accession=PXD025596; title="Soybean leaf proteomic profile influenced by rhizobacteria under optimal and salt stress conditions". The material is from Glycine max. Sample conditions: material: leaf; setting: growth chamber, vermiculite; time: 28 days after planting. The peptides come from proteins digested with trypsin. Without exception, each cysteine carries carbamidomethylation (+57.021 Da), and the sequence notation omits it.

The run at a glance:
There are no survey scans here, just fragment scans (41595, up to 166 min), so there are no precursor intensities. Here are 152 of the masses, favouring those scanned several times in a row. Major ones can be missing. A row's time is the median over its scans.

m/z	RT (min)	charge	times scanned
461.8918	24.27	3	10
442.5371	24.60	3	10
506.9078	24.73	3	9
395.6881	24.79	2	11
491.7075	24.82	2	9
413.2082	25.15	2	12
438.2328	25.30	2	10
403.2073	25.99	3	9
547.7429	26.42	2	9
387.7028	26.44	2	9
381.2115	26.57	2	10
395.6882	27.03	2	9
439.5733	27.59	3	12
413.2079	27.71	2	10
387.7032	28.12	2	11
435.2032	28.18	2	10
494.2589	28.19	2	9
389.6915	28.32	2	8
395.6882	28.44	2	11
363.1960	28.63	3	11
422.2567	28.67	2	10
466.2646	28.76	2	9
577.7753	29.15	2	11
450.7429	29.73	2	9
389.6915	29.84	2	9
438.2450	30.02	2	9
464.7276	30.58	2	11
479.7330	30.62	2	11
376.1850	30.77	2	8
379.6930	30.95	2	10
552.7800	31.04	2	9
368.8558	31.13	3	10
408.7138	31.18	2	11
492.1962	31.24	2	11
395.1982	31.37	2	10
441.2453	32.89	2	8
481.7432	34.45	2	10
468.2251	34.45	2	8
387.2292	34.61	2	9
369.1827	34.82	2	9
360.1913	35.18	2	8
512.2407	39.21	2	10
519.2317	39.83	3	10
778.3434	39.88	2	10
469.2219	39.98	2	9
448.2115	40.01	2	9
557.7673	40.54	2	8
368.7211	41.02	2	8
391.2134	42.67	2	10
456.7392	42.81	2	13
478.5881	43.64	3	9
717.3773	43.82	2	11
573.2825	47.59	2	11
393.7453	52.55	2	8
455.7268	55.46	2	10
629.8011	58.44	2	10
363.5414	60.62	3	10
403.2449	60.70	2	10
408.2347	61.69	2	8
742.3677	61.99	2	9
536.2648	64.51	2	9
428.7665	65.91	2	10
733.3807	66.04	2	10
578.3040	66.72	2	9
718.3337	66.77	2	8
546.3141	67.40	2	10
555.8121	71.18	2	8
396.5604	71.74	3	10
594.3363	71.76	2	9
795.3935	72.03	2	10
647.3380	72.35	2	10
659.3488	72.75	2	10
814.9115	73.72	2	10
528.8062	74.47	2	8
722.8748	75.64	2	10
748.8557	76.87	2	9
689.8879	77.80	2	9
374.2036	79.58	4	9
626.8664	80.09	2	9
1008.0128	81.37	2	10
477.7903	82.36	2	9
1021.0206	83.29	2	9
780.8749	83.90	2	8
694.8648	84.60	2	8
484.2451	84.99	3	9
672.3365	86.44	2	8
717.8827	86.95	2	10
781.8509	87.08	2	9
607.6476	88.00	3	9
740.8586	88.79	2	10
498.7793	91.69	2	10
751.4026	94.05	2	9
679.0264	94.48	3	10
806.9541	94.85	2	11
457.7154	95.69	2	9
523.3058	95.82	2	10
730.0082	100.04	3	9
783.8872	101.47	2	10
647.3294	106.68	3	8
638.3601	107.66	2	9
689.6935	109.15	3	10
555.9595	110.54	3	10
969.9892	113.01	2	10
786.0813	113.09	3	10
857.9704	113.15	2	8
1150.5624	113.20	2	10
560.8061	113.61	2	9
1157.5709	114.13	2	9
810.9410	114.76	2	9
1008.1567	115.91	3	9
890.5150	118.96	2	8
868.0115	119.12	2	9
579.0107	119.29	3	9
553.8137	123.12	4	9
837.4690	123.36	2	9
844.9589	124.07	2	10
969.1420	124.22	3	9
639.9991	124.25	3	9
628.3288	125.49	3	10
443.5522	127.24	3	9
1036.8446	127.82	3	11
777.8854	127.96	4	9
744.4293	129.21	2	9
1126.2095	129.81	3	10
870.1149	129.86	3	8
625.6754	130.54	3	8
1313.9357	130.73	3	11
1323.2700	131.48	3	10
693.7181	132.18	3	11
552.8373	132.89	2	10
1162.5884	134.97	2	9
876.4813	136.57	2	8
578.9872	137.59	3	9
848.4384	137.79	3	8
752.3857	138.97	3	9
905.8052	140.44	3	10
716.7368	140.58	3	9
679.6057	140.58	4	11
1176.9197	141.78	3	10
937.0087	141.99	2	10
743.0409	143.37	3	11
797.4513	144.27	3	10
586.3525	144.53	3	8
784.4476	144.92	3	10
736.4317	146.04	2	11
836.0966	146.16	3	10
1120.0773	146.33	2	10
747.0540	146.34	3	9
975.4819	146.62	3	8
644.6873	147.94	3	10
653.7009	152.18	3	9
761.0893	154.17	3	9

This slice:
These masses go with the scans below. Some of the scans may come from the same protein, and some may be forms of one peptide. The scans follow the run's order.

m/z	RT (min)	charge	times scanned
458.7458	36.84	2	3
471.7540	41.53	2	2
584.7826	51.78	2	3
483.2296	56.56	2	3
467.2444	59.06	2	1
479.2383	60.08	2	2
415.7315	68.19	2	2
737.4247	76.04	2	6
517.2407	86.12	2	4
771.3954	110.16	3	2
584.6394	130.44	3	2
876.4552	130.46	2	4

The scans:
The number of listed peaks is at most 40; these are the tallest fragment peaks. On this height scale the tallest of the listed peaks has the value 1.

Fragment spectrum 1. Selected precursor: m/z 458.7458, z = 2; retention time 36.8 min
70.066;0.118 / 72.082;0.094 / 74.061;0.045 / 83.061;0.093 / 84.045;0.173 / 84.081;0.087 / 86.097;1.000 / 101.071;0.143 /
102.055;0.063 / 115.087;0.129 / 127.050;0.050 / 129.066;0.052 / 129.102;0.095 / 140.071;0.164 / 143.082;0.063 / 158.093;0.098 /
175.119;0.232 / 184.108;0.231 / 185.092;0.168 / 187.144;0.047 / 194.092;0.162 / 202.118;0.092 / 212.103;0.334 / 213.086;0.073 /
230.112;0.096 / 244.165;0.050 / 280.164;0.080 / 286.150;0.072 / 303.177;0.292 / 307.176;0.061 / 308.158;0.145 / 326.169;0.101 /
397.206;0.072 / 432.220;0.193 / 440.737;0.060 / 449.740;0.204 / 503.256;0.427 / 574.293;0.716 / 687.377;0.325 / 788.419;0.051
Proposed sequence: QTIAAEGAR [high, 99%]
From: Mitochondrial carnitine/acylcarnitine carrier-like protein (LOC100787304, C6TFK7)
Ion assignments: L/I immonium = 86.097 | y6 = 574.293 | y5 = 503.256 | b2-H2O = 212.103 | y7 = 687.377 | y3 = 303.177 | y1 = 175.119 | prec-H2O(2+) = 449.740 | y4 = 432.220 | E-H2O immonium = 84.045 | a1 = 101.071 | AA-CO internal = 115.087 | b3-NH3 = 326.169 | y1-NH3 = 158.093 | b2 = 230.112 | a2 = 202.118 | b2-NH3 = 213.086 | y3-NH3 = 286.150 | b4-NH3 = 397.206 | AA internal = 143.082 | E immonium = 102.055 | GA internal = 129.066 | y8 = 788.419 | T immonium = 74.061

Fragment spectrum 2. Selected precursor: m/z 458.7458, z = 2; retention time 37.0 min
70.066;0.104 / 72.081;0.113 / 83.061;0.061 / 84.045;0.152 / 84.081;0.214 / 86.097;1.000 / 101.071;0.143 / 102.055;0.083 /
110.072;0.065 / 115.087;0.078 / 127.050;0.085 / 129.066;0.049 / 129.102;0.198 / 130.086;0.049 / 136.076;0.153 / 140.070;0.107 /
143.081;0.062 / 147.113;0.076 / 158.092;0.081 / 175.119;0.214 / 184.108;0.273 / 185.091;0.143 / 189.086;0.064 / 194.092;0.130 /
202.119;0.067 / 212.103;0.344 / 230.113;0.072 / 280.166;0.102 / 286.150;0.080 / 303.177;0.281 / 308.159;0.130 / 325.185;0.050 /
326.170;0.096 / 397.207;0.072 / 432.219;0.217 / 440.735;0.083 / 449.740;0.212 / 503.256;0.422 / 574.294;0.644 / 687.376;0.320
Same precursor as scan 1 and at about the same time. The peaks in common include that scan's b2, y1, y3, y4, y5, y6 and y7.
Proposed sequence: QTIAAEGAR [high, 99%]
From: Mitochondrial carnitine/acylcarnitine carrier-like protein (LOC100787304, C6TFK7)
Ion assignments: L/I immonium = 86.097 | y6 = 574.294 | y5 = 503.256 | b2-H2O = 212.103 | y7 = 687.376 | y3 = 303.177 | y4 = 432.219 | y1 = 175.119 | prec-H2O(2+) = 449.740 | E-H2O immonium = 84.045 | a1 = 101.071 | b3-NH3 = 326.170 | E immonium = 102.055 | y1-NH3 = 158.092 | y3-NH3 = 286.150 | AA-CO internal = 115.087 | b4-NH3 = 397.207 | b2 = 230.113 | a2 = 202.119 | AA internal = 143.081 | b3-H2O = 325.185 | GA internal = 129.066

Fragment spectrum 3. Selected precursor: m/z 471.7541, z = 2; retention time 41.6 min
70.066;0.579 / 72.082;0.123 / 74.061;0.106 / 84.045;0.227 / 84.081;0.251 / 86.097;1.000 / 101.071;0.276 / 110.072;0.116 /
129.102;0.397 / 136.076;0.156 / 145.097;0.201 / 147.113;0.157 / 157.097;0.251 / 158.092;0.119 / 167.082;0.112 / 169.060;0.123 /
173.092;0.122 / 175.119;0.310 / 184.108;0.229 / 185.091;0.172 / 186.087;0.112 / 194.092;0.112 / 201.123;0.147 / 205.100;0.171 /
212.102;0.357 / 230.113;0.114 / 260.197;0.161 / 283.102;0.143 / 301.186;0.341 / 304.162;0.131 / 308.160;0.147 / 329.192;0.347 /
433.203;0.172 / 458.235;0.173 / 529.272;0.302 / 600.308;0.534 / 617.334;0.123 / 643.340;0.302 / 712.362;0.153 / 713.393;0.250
Proposed sequence: QTIAAEGPR [high, 99%]
From: a variant or close relative of Mitochondrial carnitine/acylcarnitine carrier-like protein (LOC100787304, C6TFK7)
Ion assignments: L/I immonium = 86.097 | P immonium = 70.066 | y6 = 600.308 | b2-H2O = 212.102 | y3 = 329.192 | y1 = 175.119 | y5 = 529.272 | a1 = 101.071 | y7 = 713.393 | E-H2O immonium = 84.045 | y4 = 458.235 | y1-NH3 = 158.092 | b2 = 230.113 | T immonium = 74.061

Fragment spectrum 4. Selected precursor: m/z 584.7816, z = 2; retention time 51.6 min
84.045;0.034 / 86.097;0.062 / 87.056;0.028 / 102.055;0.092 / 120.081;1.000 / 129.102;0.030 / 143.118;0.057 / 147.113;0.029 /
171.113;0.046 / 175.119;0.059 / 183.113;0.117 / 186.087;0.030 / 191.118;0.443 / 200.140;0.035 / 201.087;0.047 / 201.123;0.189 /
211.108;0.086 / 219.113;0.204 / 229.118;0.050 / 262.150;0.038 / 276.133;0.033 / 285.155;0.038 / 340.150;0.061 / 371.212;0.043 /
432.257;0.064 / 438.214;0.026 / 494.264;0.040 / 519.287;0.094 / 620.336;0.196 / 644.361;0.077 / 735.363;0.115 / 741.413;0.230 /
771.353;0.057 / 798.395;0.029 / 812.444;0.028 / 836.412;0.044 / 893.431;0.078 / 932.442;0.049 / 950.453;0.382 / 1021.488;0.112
Proposed sequence: FAGGTDTSGLSR [high, 99%]
From: Mitochondrial carnitine/acylcarnitine carrier-like protein (LOC100787304, C6TFK7)
Ion assignments: F immonium = 120.081 | a2 = 191.118 | y10 = 950.453 | b2 = 219.113 | y6 = 620.336 | LS internal = 201.123 | LS-H2O internal = 183.113 | y7 = 735.363 | y11 = 1021.488 | y5 = 519.287 | y9 = 893.431 | y4 = 432.257 | L/I immonium = 86.097 | y1 = 175.119 | GL-CO internal = 143.118 | y10-H2O = 932.442 | GL internal = 171.113 | y8 = 836.412 | y2 = 262.150 | b3 = 276.133 | AGG internal = 186.087 | y9-H2O(2+) = 438.214

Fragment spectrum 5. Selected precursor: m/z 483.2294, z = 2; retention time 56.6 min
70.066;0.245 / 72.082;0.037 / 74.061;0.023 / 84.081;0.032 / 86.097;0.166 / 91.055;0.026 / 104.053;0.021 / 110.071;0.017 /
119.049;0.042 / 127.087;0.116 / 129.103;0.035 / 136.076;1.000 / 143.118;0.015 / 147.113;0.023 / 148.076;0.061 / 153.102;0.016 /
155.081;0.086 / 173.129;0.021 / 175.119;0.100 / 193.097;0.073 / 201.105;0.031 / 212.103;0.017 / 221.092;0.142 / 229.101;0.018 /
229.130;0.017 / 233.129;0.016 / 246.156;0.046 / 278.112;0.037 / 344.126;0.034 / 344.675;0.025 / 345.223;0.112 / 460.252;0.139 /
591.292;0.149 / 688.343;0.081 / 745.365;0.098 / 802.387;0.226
Proposed sequence: YGGPMDVAR [high, 99%]
From: Mitochondrial carnitine/acylcarnitine carrier-like protein (LOC100787304, C6TFK7)
Ion assignments: Y immonium = 136.076 | P immonium = 70.066 | y8 = 802.387 | y5 = 591.292 | b2 = 221.092 | y4 = 460.252 | GP-CO internal = 127.087 | y3 = 345.223 | y1 = 175.119 | y7 = 745.365 | GP internal = 155.081 | y6 = 688.343 | a2 = 193.097 | y2 = 246.156 | b3 = 278.112 | V immonium = 72.082 | PMD internal = 344.126 | PM-CO internal = 201.105 | y6(2+) = 344.675 | M immonium = 104.053 | PM internal = 229.101 | y2-NH3 = 229.130 | GGP internal = 212.103

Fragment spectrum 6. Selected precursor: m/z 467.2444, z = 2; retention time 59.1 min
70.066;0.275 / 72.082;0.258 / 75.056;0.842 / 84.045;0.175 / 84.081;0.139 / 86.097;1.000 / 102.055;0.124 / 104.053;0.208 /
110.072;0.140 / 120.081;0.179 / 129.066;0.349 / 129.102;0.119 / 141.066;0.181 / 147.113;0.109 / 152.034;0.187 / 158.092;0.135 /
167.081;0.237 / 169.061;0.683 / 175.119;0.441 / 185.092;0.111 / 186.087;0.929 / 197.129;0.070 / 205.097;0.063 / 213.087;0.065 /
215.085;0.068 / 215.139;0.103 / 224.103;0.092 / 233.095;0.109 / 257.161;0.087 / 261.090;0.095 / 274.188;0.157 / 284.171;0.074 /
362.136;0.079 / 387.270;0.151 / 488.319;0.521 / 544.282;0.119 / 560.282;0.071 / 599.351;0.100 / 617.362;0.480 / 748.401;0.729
Proposed sequence: GQMETLVR [high, 99%]
From: Mitochondrial carnitine/acylcarnitine carrier-like protein (LOC100787304, C6TFK7)
Ion assignments: L/I immonium = 86.097 | b2 = 186.087 | y6 = 748.401 | b2-NH3 = 169.061 | y4 = 488.319 | y5 = 617.362 | y1 = 175.119 | V immonium = 72.082 | M immonium = 104.053 | E-H2O immonium = 84.045 | y2 = 274.188 | y3 = 387.270 | a2 = 158.092 | E immonium = 102.055 | ME-CO internal = 233.095 | TL internal = 215.139 | y5-H2O = 599.351 | ME internal = 261.090 | y2-NH3 = 257.161 | MET internal = 362.136 | TL-H2O internal = 197.129

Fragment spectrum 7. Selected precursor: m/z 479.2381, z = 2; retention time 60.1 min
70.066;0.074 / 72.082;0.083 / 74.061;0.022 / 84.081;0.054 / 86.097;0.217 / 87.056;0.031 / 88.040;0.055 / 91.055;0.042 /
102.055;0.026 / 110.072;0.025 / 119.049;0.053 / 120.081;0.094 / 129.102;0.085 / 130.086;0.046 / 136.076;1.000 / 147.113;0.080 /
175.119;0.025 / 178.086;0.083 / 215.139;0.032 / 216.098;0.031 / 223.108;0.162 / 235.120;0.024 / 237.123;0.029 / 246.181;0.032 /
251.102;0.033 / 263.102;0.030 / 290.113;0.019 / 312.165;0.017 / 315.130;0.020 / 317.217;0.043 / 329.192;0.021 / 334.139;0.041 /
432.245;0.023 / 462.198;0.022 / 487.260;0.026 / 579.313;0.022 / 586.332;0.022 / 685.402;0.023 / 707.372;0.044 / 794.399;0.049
Proposed sequence: YSGAFDAVK [high, 99%]
From: Mitochondrial carnitine/acylcarnitine carrier-like protein (LOC100787304, C6TFK7)
Ion assignments: Y immonium = 136.076 | a2 = 223.108 | F immonium = 120.081 | y1-H2O = 129.102 | V immonium = 72.082 | y1 = 147.113 | D immonium = 88.040 | K-NH3 immonium = 84.081 | y8 = 794.399 | y1-NH3 = 130.086 | y7 = 707.372 | y3 = 317.217 | AFD internal = 334.139 | b2 = 251.102 | y2 = 246.181 | SGA internal = 216.098 | FD internal = 263.102 | y4 = 432.245 | y5 = 579.313 | b3-H2O = 290.113

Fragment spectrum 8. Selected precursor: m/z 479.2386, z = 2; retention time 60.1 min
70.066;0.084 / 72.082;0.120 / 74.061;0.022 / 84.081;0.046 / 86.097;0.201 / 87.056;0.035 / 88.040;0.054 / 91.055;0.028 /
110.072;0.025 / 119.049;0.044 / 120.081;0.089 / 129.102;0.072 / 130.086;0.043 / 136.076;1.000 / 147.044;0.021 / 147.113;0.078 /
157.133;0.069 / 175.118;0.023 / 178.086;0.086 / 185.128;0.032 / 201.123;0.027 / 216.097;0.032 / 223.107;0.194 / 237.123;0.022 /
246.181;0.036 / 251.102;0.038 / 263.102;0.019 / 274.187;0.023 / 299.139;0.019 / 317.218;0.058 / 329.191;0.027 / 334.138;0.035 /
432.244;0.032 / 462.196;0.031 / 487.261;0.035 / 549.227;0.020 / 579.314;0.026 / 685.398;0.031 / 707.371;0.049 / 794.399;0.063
Same precursor as scan 7 and at about the same time. The peaks in common include that scan's b2, y1, y2, y3, y4, y5, y7 and y8.
Proposed sequence: YSGAFDAVK [high, 99%]
From: Mitochondrial carnitine/acylcarnitine carrier-like protein (LOC100787304, C6TFK7)
Ion assignments: Y immonium = 136.076 | a2 = 223.107 | V immonium = 72.082 | F immonium = 120.081 | y1 = 147.113 | y1-H2O = 129.102 | y8 = 794.399 | y3 = 317.218 | D immonium = 88.040 | y7 = 707.371 | K-NH3 immonium = 84.081 | y1-NH3 = 130.086 | b2 = 251.102 | y2 = 246.181 | AFD internal = 334.138 | SGA internal = 216.097 | y4 = 432.244 | y5 = 579.314 | FD internal = 263.102

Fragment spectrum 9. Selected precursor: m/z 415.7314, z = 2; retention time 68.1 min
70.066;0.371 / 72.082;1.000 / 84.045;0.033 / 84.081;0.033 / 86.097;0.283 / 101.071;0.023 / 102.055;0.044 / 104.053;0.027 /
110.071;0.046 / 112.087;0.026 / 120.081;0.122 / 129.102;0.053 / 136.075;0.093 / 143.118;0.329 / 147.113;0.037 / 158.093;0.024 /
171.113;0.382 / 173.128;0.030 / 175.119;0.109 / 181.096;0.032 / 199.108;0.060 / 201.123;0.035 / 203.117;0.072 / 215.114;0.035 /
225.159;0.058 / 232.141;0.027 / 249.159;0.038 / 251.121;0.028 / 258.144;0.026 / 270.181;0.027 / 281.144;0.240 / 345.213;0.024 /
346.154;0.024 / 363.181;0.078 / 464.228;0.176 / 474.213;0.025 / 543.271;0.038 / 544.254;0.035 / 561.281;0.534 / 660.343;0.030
Proposed sequence: GLVPTMGR [high, 99%]
From: Mitochondrial carnitine/acylcarnitine carrier-like protein (LOC100787304, C6TFK7)
Ion assignments: V immonium = 72.082 | y5 = 561.281 | b2 = 171.113 | P immonium = 70.066 | a2 = 143.118 | L/I immonium = 86.097 | y5(2+) = 281.144 | y4 = 464.228 | y1 = 175.119 | y3 = 363.181 | PT internal = 199.108 | y5-H2O = 543.271 | y5-NH3 = 544.254 | y2-NH3 = 215.114 | PT-H2O internal = 181.096 | y6 = 660.343 | b3 = 270.181 | M immonium = 104.053 | y2 = 232.141 | R-NH3 immonium = 112.087 | y1-NH3 = 158.093 | y3-NH3 = 346.154

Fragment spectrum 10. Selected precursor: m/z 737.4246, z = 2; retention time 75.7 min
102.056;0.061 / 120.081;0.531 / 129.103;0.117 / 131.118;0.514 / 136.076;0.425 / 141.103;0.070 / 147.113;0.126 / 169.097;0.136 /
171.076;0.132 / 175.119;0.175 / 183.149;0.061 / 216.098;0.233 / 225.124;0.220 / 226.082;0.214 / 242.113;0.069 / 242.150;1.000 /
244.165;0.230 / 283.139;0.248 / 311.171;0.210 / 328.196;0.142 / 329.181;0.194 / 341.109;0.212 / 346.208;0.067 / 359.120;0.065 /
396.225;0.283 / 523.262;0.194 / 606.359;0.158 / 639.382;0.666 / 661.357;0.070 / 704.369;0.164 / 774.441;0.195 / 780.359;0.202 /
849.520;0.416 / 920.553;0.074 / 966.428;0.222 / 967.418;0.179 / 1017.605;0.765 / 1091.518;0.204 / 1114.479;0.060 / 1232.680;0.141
Proposed sequence: LQSQPAPLPGQLPK [high, 99%]
From: Mitochondrial carnitine/acylcarnitine carrier-like protein (LOC100787304, C6TFK7)
Ion assignments: b2 = 242.150 | y10 = 1017.605 | y6 = 639.382 | y8 = 849.520 | LPGQ internal = 396.225 | PGQ internal = 283.139 | QS internal = 216.098 | y2 = 244.165 | b2-NH3 = 225.124 | b3-H2O = 311.171 | b3 = 329.181 | b7-H2O = 704.369 | PLPGQL internal = 606.359 | PA internal = 169.097 | y1 = 147.113 | y1-H2O = 129.103 | y9 = 920.553 | PA-CO internal = 141.103

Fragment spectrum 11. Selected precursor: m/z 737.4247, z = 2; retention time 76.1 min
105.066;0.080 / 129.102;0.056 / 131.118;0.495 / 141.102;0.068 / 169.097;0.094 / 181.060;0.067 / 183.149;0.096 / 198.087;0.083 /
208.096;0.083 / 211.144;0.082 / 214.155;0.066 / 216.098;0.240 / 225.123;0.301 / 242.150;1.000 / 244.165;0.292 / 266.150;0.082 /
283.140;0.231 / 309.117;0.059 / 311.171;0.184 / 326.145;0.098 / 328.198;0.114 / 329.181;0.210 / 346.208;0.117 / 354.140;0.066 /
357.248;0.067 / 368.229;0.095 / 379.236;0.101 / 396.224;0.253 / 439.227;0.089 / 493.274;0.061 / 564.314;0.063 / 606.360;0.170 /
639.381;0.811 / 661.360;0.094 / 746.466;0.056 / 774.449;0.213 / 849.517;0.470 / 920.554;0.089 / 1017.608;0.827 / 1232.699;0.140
The same precursor as scan 10 and at about the same time. Recurring here: that scan's b2, b3, y2, y6, y8, y9 and y10.
Proposed sequence: LQSQPAPLPGQLPK [high, 99%]
From: Mitochondrial carnitine/acylcarnitine carrier-like protein (LOC100787304, C6TFK7)
Ion assignments: b2 = 242.150 | y10 = 1017.608 | y6 = 639.381 | y8 = 849.517 | b2-NH3 = 225.123 | y2 = 244.165 | LPGQ internal = 396.224 | QS internal = 216.098 | PGQ internal = 283.140 | b3 = 329.181 | b3-H2O = 311.171 | PLPGQL internal = 606.360 | y12 = 1232.699 | PAPL internal = 379.236 | PL-CO internal = 183.149 | PA internal = 169.097 | b4-H2O = 439.227 | y9 = 920.554 | QS-H2O internal = 198.087 | PAP internal = 266.150 | PL internal = 211.144 | PA-CO internal = 141.102 | y3 = 357.248 | a2 = 214.155 | PLPGQ internal = 493.274 | y1-H2O = 129.102

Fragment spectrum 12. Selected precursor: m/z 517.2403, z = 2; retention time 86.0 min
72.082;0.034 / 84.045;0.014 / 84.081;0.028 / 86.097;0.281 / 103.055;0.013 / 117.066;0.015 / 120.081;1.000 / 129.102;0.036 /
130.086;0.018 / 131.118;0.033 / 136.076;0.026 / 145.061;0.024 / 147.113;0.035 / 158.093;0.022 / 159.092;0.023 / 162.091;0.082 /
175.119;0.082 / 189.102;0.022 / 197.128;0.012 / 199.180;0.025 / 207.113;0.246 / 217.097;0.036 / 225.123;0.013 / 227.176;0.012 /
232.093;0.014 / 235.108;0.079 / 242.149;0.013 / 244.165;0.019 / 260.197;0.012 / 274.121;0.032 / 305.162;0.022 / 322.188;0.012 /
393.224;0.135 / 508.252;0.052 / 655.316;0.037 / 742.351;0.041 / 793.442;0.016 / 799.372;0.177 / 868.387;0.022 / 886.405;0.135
Proposed sequence: FSGSFDAFR [high, 99%]
From: Mitochondrial carnitine/acylcarnitine carrier-like protein (LOC100787304, C6TFK7)
Ion assignments: F immonium = 120.081 | a2 = 207.113 | y7 = 799.372 | y8 = 886.405 | y3 = 393.224 | y1 = 175.119 | b2 = 235.108 | y4 = 508.252 | y6 = 742.351 | y5 = 655.316 | b2-H2O = 217.097 | b3-H2O = 274.121 | SG internal = 145.061 | y8-H2O = 868.387 | y1-NH3 = 158.093 | y2-NH3 = 305.162 | SG-CO internal = 117.066 | SGS internal = 232.093 | y2 = 322.188

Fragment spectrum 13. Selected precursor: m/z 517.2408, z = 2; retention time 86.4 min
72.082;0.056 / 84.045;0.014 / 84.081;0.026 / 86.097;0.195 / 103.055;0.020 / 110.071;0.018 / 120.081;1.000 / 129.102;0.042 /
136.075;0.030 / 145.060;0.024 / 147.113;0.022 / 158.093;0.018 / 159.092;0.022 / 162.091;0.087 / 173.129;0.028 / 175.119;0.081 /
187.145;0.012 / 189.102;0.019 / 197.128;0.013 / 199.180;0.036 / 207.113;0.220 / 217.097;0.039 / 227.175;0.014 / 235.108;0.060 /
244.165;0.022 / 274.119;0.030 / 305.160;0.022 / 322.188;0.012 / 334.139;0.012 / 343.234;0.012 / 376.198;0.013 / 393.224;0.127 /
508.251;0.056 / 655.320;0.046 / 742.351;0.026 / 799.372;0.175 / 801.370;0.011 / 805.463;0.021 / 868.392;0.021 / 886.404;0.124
The same precursor as scan 12 and at about the same time. Recurring here: that scan's y1, y2, y3, y4, y5, y6, y7 and y8.
Proposed sequence: FSGSFDAFR [high, 99%]
From: Mitochondrial carnitine/acylcarnitine carrier-like protein (LOC100787304, C6TFK7)
Ion assignments: F immonium = 120.081 | a2 = 207.113 | y7 = 799.372 | y3 = 393.224 | y8 = 886.404 | y1 = 175.119 | b2 = 235.108 | y4 = 508.251 | y5 = 655.320 | b2-H2O = 217.097 | b3-H2O = 274.119 | y6 = 742.351 | SG internal = 145.060 | y2-NH3 = 305.160 | y8-H2O = 868.392 | y1-NH3 = 158.093 | y3-NH3 = 376.198 | FDA internal = 334.139 | y2 = 322.188

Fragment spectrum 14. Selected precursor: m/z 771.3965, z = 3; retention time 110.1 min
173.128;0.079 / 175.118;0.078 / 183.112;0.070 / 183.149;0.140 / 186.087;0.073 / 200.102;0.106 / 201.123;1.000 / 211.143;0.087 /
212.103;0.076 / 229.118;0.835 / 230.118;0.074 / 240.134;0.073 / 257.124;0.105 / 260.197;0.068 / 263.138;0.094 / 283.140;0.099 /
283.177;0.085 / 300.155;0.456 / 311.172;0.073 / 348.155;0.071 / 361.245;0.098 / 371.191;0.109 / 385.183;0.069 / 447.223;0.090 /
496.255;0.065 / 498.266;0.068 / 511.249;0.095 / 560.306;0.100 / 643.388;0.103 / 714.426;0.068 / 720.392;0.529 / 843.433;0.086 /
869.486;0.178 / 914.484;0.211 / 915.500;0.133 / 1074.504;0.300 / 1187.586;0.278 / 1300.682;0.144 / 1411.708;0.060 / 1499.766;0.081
Proposed sequence: DLAAGTVGGAAQLICGHPFDTIK [high, 99%]
From: Mitochondrial carnitine/acylcarnitine carrier-like protein (LOC100787304, C6TFK7)
Ion assignments: a2 = 201.123 | b2 = 229.118 | y6 = 720.392 | b3 = 300.155 | y9 = 1074.504 | y10 = 1187.586 | y11 = 1300.682 | b4 = 371.191 | AQ internal = 200.102 | GGAA internal = 257.124 | y3 = 361.245 | b6-H2O = 511.249 | y13 = 1499.766 | b2 iso1 = 230.118 | GGA internal = 186.087 | y2 = 260.197 | y12-NH3 = 1411.708

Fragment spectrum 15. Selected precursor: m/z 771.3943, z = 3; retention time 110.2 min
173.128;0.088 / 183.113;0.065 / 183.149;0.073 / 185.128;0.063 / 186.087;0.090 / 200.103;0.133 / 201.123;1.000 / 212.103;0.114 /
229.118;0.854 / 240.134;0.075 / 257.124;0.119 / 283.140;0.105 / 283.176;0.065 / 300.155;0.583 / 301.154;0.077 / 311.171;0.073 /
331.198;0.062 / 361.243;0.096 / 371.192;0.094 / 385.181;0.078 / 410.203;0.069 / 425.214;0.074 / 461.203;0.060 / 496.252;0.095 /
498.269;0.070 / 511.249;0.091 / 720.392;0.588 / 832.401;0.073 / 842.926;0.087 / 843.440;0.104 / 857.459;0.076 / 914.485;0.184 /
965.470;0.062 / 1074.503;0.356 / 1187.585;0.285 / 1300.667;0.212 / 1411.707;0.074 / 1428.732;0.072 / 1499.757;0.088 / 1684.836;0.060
Same precursor as scan 14 and at about the same time. Shared peaks include scan 14's b3, b4, y3, y6, y9, y10, y11 and y13.
Proposed sequence: DLAAGTVGGAAQLICGHPFDTIK [high, 99%]
From: Mitochondrial carnitine/acylcarnitine carrier-like protein (LOC100787304, C6TFK7)
Ion assignments: a2 = 201.123 | b2 = 229.118 | y6 = 720.392 | b3 = 300.155 | y9 = 1074.503 | y10 = 1187.585 | y11 = 1300.667 | AQ internal = 200.103 | GGAA internal = 257.124 | y3 = 361.243 | b4 = 371.192 | b6-H2O = 511.249 | GGA internal = 186.087 | y13 = 1499.757 | y16(2+) = 842.926 | y12-NH3 = 1411.707 | y12 = 1428.732 | b5-H2O = 410.203 | LA internal = 185.128 | y16 = 1684.836 | PFDT internal = 461.203

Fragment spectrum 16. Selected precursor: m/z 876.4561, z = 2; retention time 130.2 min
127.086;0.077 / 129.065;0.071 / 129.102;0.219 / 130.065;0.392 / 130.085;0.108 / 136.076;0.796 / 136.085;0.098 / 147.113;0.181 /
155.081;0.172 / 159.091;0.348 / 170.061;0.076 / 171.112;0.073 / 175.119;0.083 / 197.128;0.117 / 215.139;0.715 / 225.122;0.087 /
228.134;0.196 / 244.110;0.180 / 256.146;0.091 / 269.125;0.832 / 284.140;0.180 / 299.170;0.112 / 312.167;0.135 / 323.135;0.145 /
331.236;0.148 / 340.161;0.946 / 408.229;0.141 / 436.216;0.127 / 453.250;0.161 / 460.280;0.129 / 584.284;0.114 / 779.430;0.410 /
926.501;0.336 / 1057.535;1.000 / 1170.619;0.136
Proposed sequence: EIPGNAIMFGVYEALK [fairly high, 90%]
From: Mitochondrial carnitine/acylcarnitine carrier-like protein (LOC100787304, C6TFK7)
Ion assignments: y9 = 1057.535 | PGNA internal = 340.161 | PGN internal = 269.125 | Y immonium = 136.076 | a2 = 215.139 | y7 = 779.430 | y8 = 926.501 | y1-H2O = 129.102 | y1 = 147.113 | PG internal = 155.081 | y3 = 331.236 | y10 = 1170.619 | y4 = 460.280 | PGNAIM internal = 584.284 | NAI internal = 299.170 | y1-NH3 = 130.085 | b2-H2O = 225.122 | PG-CO internal = 127.086

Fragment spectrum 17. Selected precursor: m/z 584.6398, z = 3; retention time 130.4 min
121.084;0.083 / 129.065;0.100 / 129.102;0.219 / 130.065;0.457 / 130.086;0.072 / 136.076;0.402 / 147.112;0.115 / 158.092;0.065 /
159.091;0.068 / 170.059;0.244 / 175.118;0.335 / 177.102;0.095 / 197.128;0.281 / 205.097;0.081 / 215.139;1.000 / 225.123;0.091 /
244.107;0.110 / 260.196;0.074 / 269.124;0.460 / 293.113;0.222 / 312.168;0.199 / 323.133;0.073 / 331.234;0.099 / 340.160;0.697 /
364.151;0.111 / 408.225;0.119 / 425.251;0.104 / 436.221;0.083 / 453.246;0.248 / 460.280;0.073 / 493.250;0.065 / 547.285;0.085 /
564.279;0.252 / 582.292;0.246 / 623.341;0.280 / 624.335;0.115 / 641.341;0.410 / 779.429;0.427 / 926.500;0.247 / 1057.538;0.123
Same neutral mass as scan 16, at another charge and at about the same time. Shared peaks include scan 16's y1, y3, y4, y7, y8 and y9.
Proposed sequence: EIPGNAIMFGVYEALK [high, 99%]
From: Mitochondrial carnitine/acylcarnitine carrier-like protein (LOC100787304, C6TFK7)
Ion assignments: a2 = 215.139 | PGNA internal = 340.160 | PGN internal = 269.124 | y7 = 779.429 | Y immonium = 136.076 | y5 = 623.341 | b6-H2O = 564.279 | PGNAI internal = 453.246 | y8 = 926.500 | b6 = 582.292 | YE internal = 293.113 | y1-H2O = 129.102 | y5(2+) = 312.168 | y9 = 1057.538 | y1 = 147.112 | YEA internal = 364.151 | y3 = 331.234 | FG-CO internal = 177.102 | b2-H2O = 225.123 | FG internal = 205.097 | y2 = 260.196 | y4 = 460.280 | y1-NH3 = 130.086

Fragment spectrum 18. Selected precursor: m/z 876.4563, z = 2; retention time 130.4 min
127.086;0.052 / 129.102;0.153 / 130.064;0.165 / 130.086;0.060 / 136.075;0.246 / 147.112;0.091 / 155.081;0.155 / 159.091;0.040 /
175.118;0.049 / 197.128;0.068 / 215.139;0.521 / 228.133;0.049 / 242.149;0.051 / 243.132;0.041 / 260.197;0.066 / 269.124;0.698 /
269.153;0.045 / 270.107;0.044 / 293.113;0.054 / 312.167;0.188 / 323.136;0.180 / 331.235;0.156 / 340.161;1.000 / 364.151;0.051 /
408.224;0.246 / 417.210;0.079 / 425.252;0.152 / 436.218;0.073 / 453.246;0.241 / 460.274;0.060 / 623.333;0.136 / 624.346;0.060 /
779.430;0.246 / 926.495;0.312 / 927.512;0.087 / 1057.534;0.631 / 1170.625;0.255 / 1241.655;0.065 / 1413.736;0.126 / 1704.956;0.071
The same precursor as scan 16 and at about the same time. Shared peaks include that scan's y1, y3, y4, y7, y8, y9 and y10.
Proposed sequence: EIPGNAIMFGVYEALK [high, 99%]
From: Mitochondrial carnitine/acylcarnitine carrier-like protein (LOC100787304, C6TFK7)
Ion assignments: PGNA internal = 340.161 | PGN internal = 269.124 | y9 = 1057.534 | a2 = 215.139 | y8 = 926.495 | y10 = 1170.625 | Y immonium = 136.075 | y7 = 779.430 | PGNAI internal = 453.246 | y3 = 331.235 | PG internal = 155.081 | y1-H2O = 129.102 | y5 = 623.333 | y1 = 147.112 | y2 = 260.197 | y11 = 1241.655 | y4 = 460.274 | y1-NH3 = 130.086 | YE internal = 293.113 | PG-CO internal = 127.086 | YEA internal = 364.151 | b2 = 243.132

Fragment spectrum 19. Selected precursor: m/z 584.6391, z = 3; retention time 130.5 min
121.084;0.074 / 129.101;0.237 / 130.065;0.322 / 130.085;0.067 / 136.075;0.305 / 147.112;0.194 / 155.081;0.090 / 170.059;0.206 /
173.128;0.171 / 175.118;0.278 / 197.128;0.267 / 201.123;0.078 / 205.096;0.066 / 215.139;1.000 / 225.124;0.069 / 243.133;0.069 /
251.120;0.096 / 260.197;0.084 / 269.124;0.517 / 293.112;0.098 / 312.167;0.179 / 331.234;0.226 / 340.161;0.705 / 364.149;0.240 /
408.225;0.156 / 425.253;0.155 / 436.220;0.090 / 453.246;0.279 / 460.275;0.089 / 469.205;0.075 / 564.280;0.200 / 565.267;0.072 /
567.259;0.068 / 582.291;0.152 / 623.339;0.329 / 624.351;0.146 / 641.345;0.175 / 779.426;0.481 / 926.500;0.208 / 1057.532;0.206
The same precursor as scan 17 and at about the same time. Recurring here: scan 17's y1, y2, y3, y4, y5, y7, y8 and y9.
Proposed sequence: EIPGNAIMFGVYEALK [high, 99%]
From: Mitochondrial carnitine/acylcarnitine carrier-like protein (LOC100787304, C6TFK7)
Ion assignments: a2 = 215.139 | PGNA internal = 340.161 | PGN internal = 269.124 | y7 = 779.426 | y5 = 623.339 | Y immonium = 136.075 | PGNAI internal = 453.246 | YEA internal = 364.149 | y1-H2O = 129.101 | y3 = 331.234 | y8 = 926.500 | y9 = 1057.532 | b6-H2O = 564.280 | y1 = 147.112 | b6 = 582.291 | YE internal = 293.112 | PG internal = 155.081 | y4 = 460.275 | y2 = 260.197 | b6-NH3 = 565.267 | b2-H2O = 225.124 | b2 = 243.133 | y1-NH3 = 130.085 | FG internal = 205.096

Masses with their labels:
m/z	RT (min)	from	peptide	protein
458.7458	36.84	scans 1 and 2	QTIAAEGAR	Mitochondrial carnitine/acylcarnitine carrier-like protein (C6TFK7)
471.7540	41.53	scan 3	QTIAAEGPR	a variant or close relative of Mitochondrial carnitine/acylcarnitine carrier-like protein (C6TFK7)
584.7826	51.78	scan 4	FAGGTDTSGLSR	Mitochondrial carnitine/acylcarnitine carrier-like protein (C6TFK7)
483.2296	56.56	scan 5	YGGPMDVAR	Mitochondrial carnitine/acylcarnitine carrier-like protein (C6TFK7)
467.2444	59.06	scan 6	GQMETLVR	Mitochondrial carnitine/acylcarnitine carrier-like protein (C6TFK7)
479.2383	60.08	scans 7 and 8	YSGAFDAVK	Mitochondrial carnitine/acylcarnitine carrier-like protein (C6TFK7)
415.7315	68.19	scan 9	GLVPTMGR	Mitochondrial carnitine/acylcarnitine carrier-like protein (C6TFK7)
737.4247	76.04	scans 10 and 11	LQSQPAPLPGQLPK	Mitochondrial carnitine/acylcarnitine carrier-like protein (C6TFK7)
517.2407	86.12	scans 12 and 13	FSGSFDAFR	Mitochondrial carnitine/acylcarnitine carrier-like protein (C6TFK7)
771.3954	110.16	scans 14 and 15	DLAAGTVGGAAQLICGHPFDTIK	Mitochondrial carnitine/acylcarnitine carrier-like protein (C6TFK7)
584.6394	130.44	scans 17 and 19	EIPGNAIMFGVYEALK	Mitochondrial carnitine/acylcarnitine carrier-like protein (C6TFK7)
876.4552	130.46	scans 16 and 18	EIPGNAIMFGVYEALK	Mitochondrial carnitine/acylcarnitine carrier-like protein (C6TFK7)

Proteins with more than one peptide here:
- Scans 1, 2, 3, 4, 5, 6, 7, 8, 9, 10, 11, 12, 13, 14, 15, 16, 17, 18 and 19: 11 peptides of Mitochondrial carnitine/acylcarnitine carrier-like protein (LOC100787304, C6TFK7) or of its close relatives.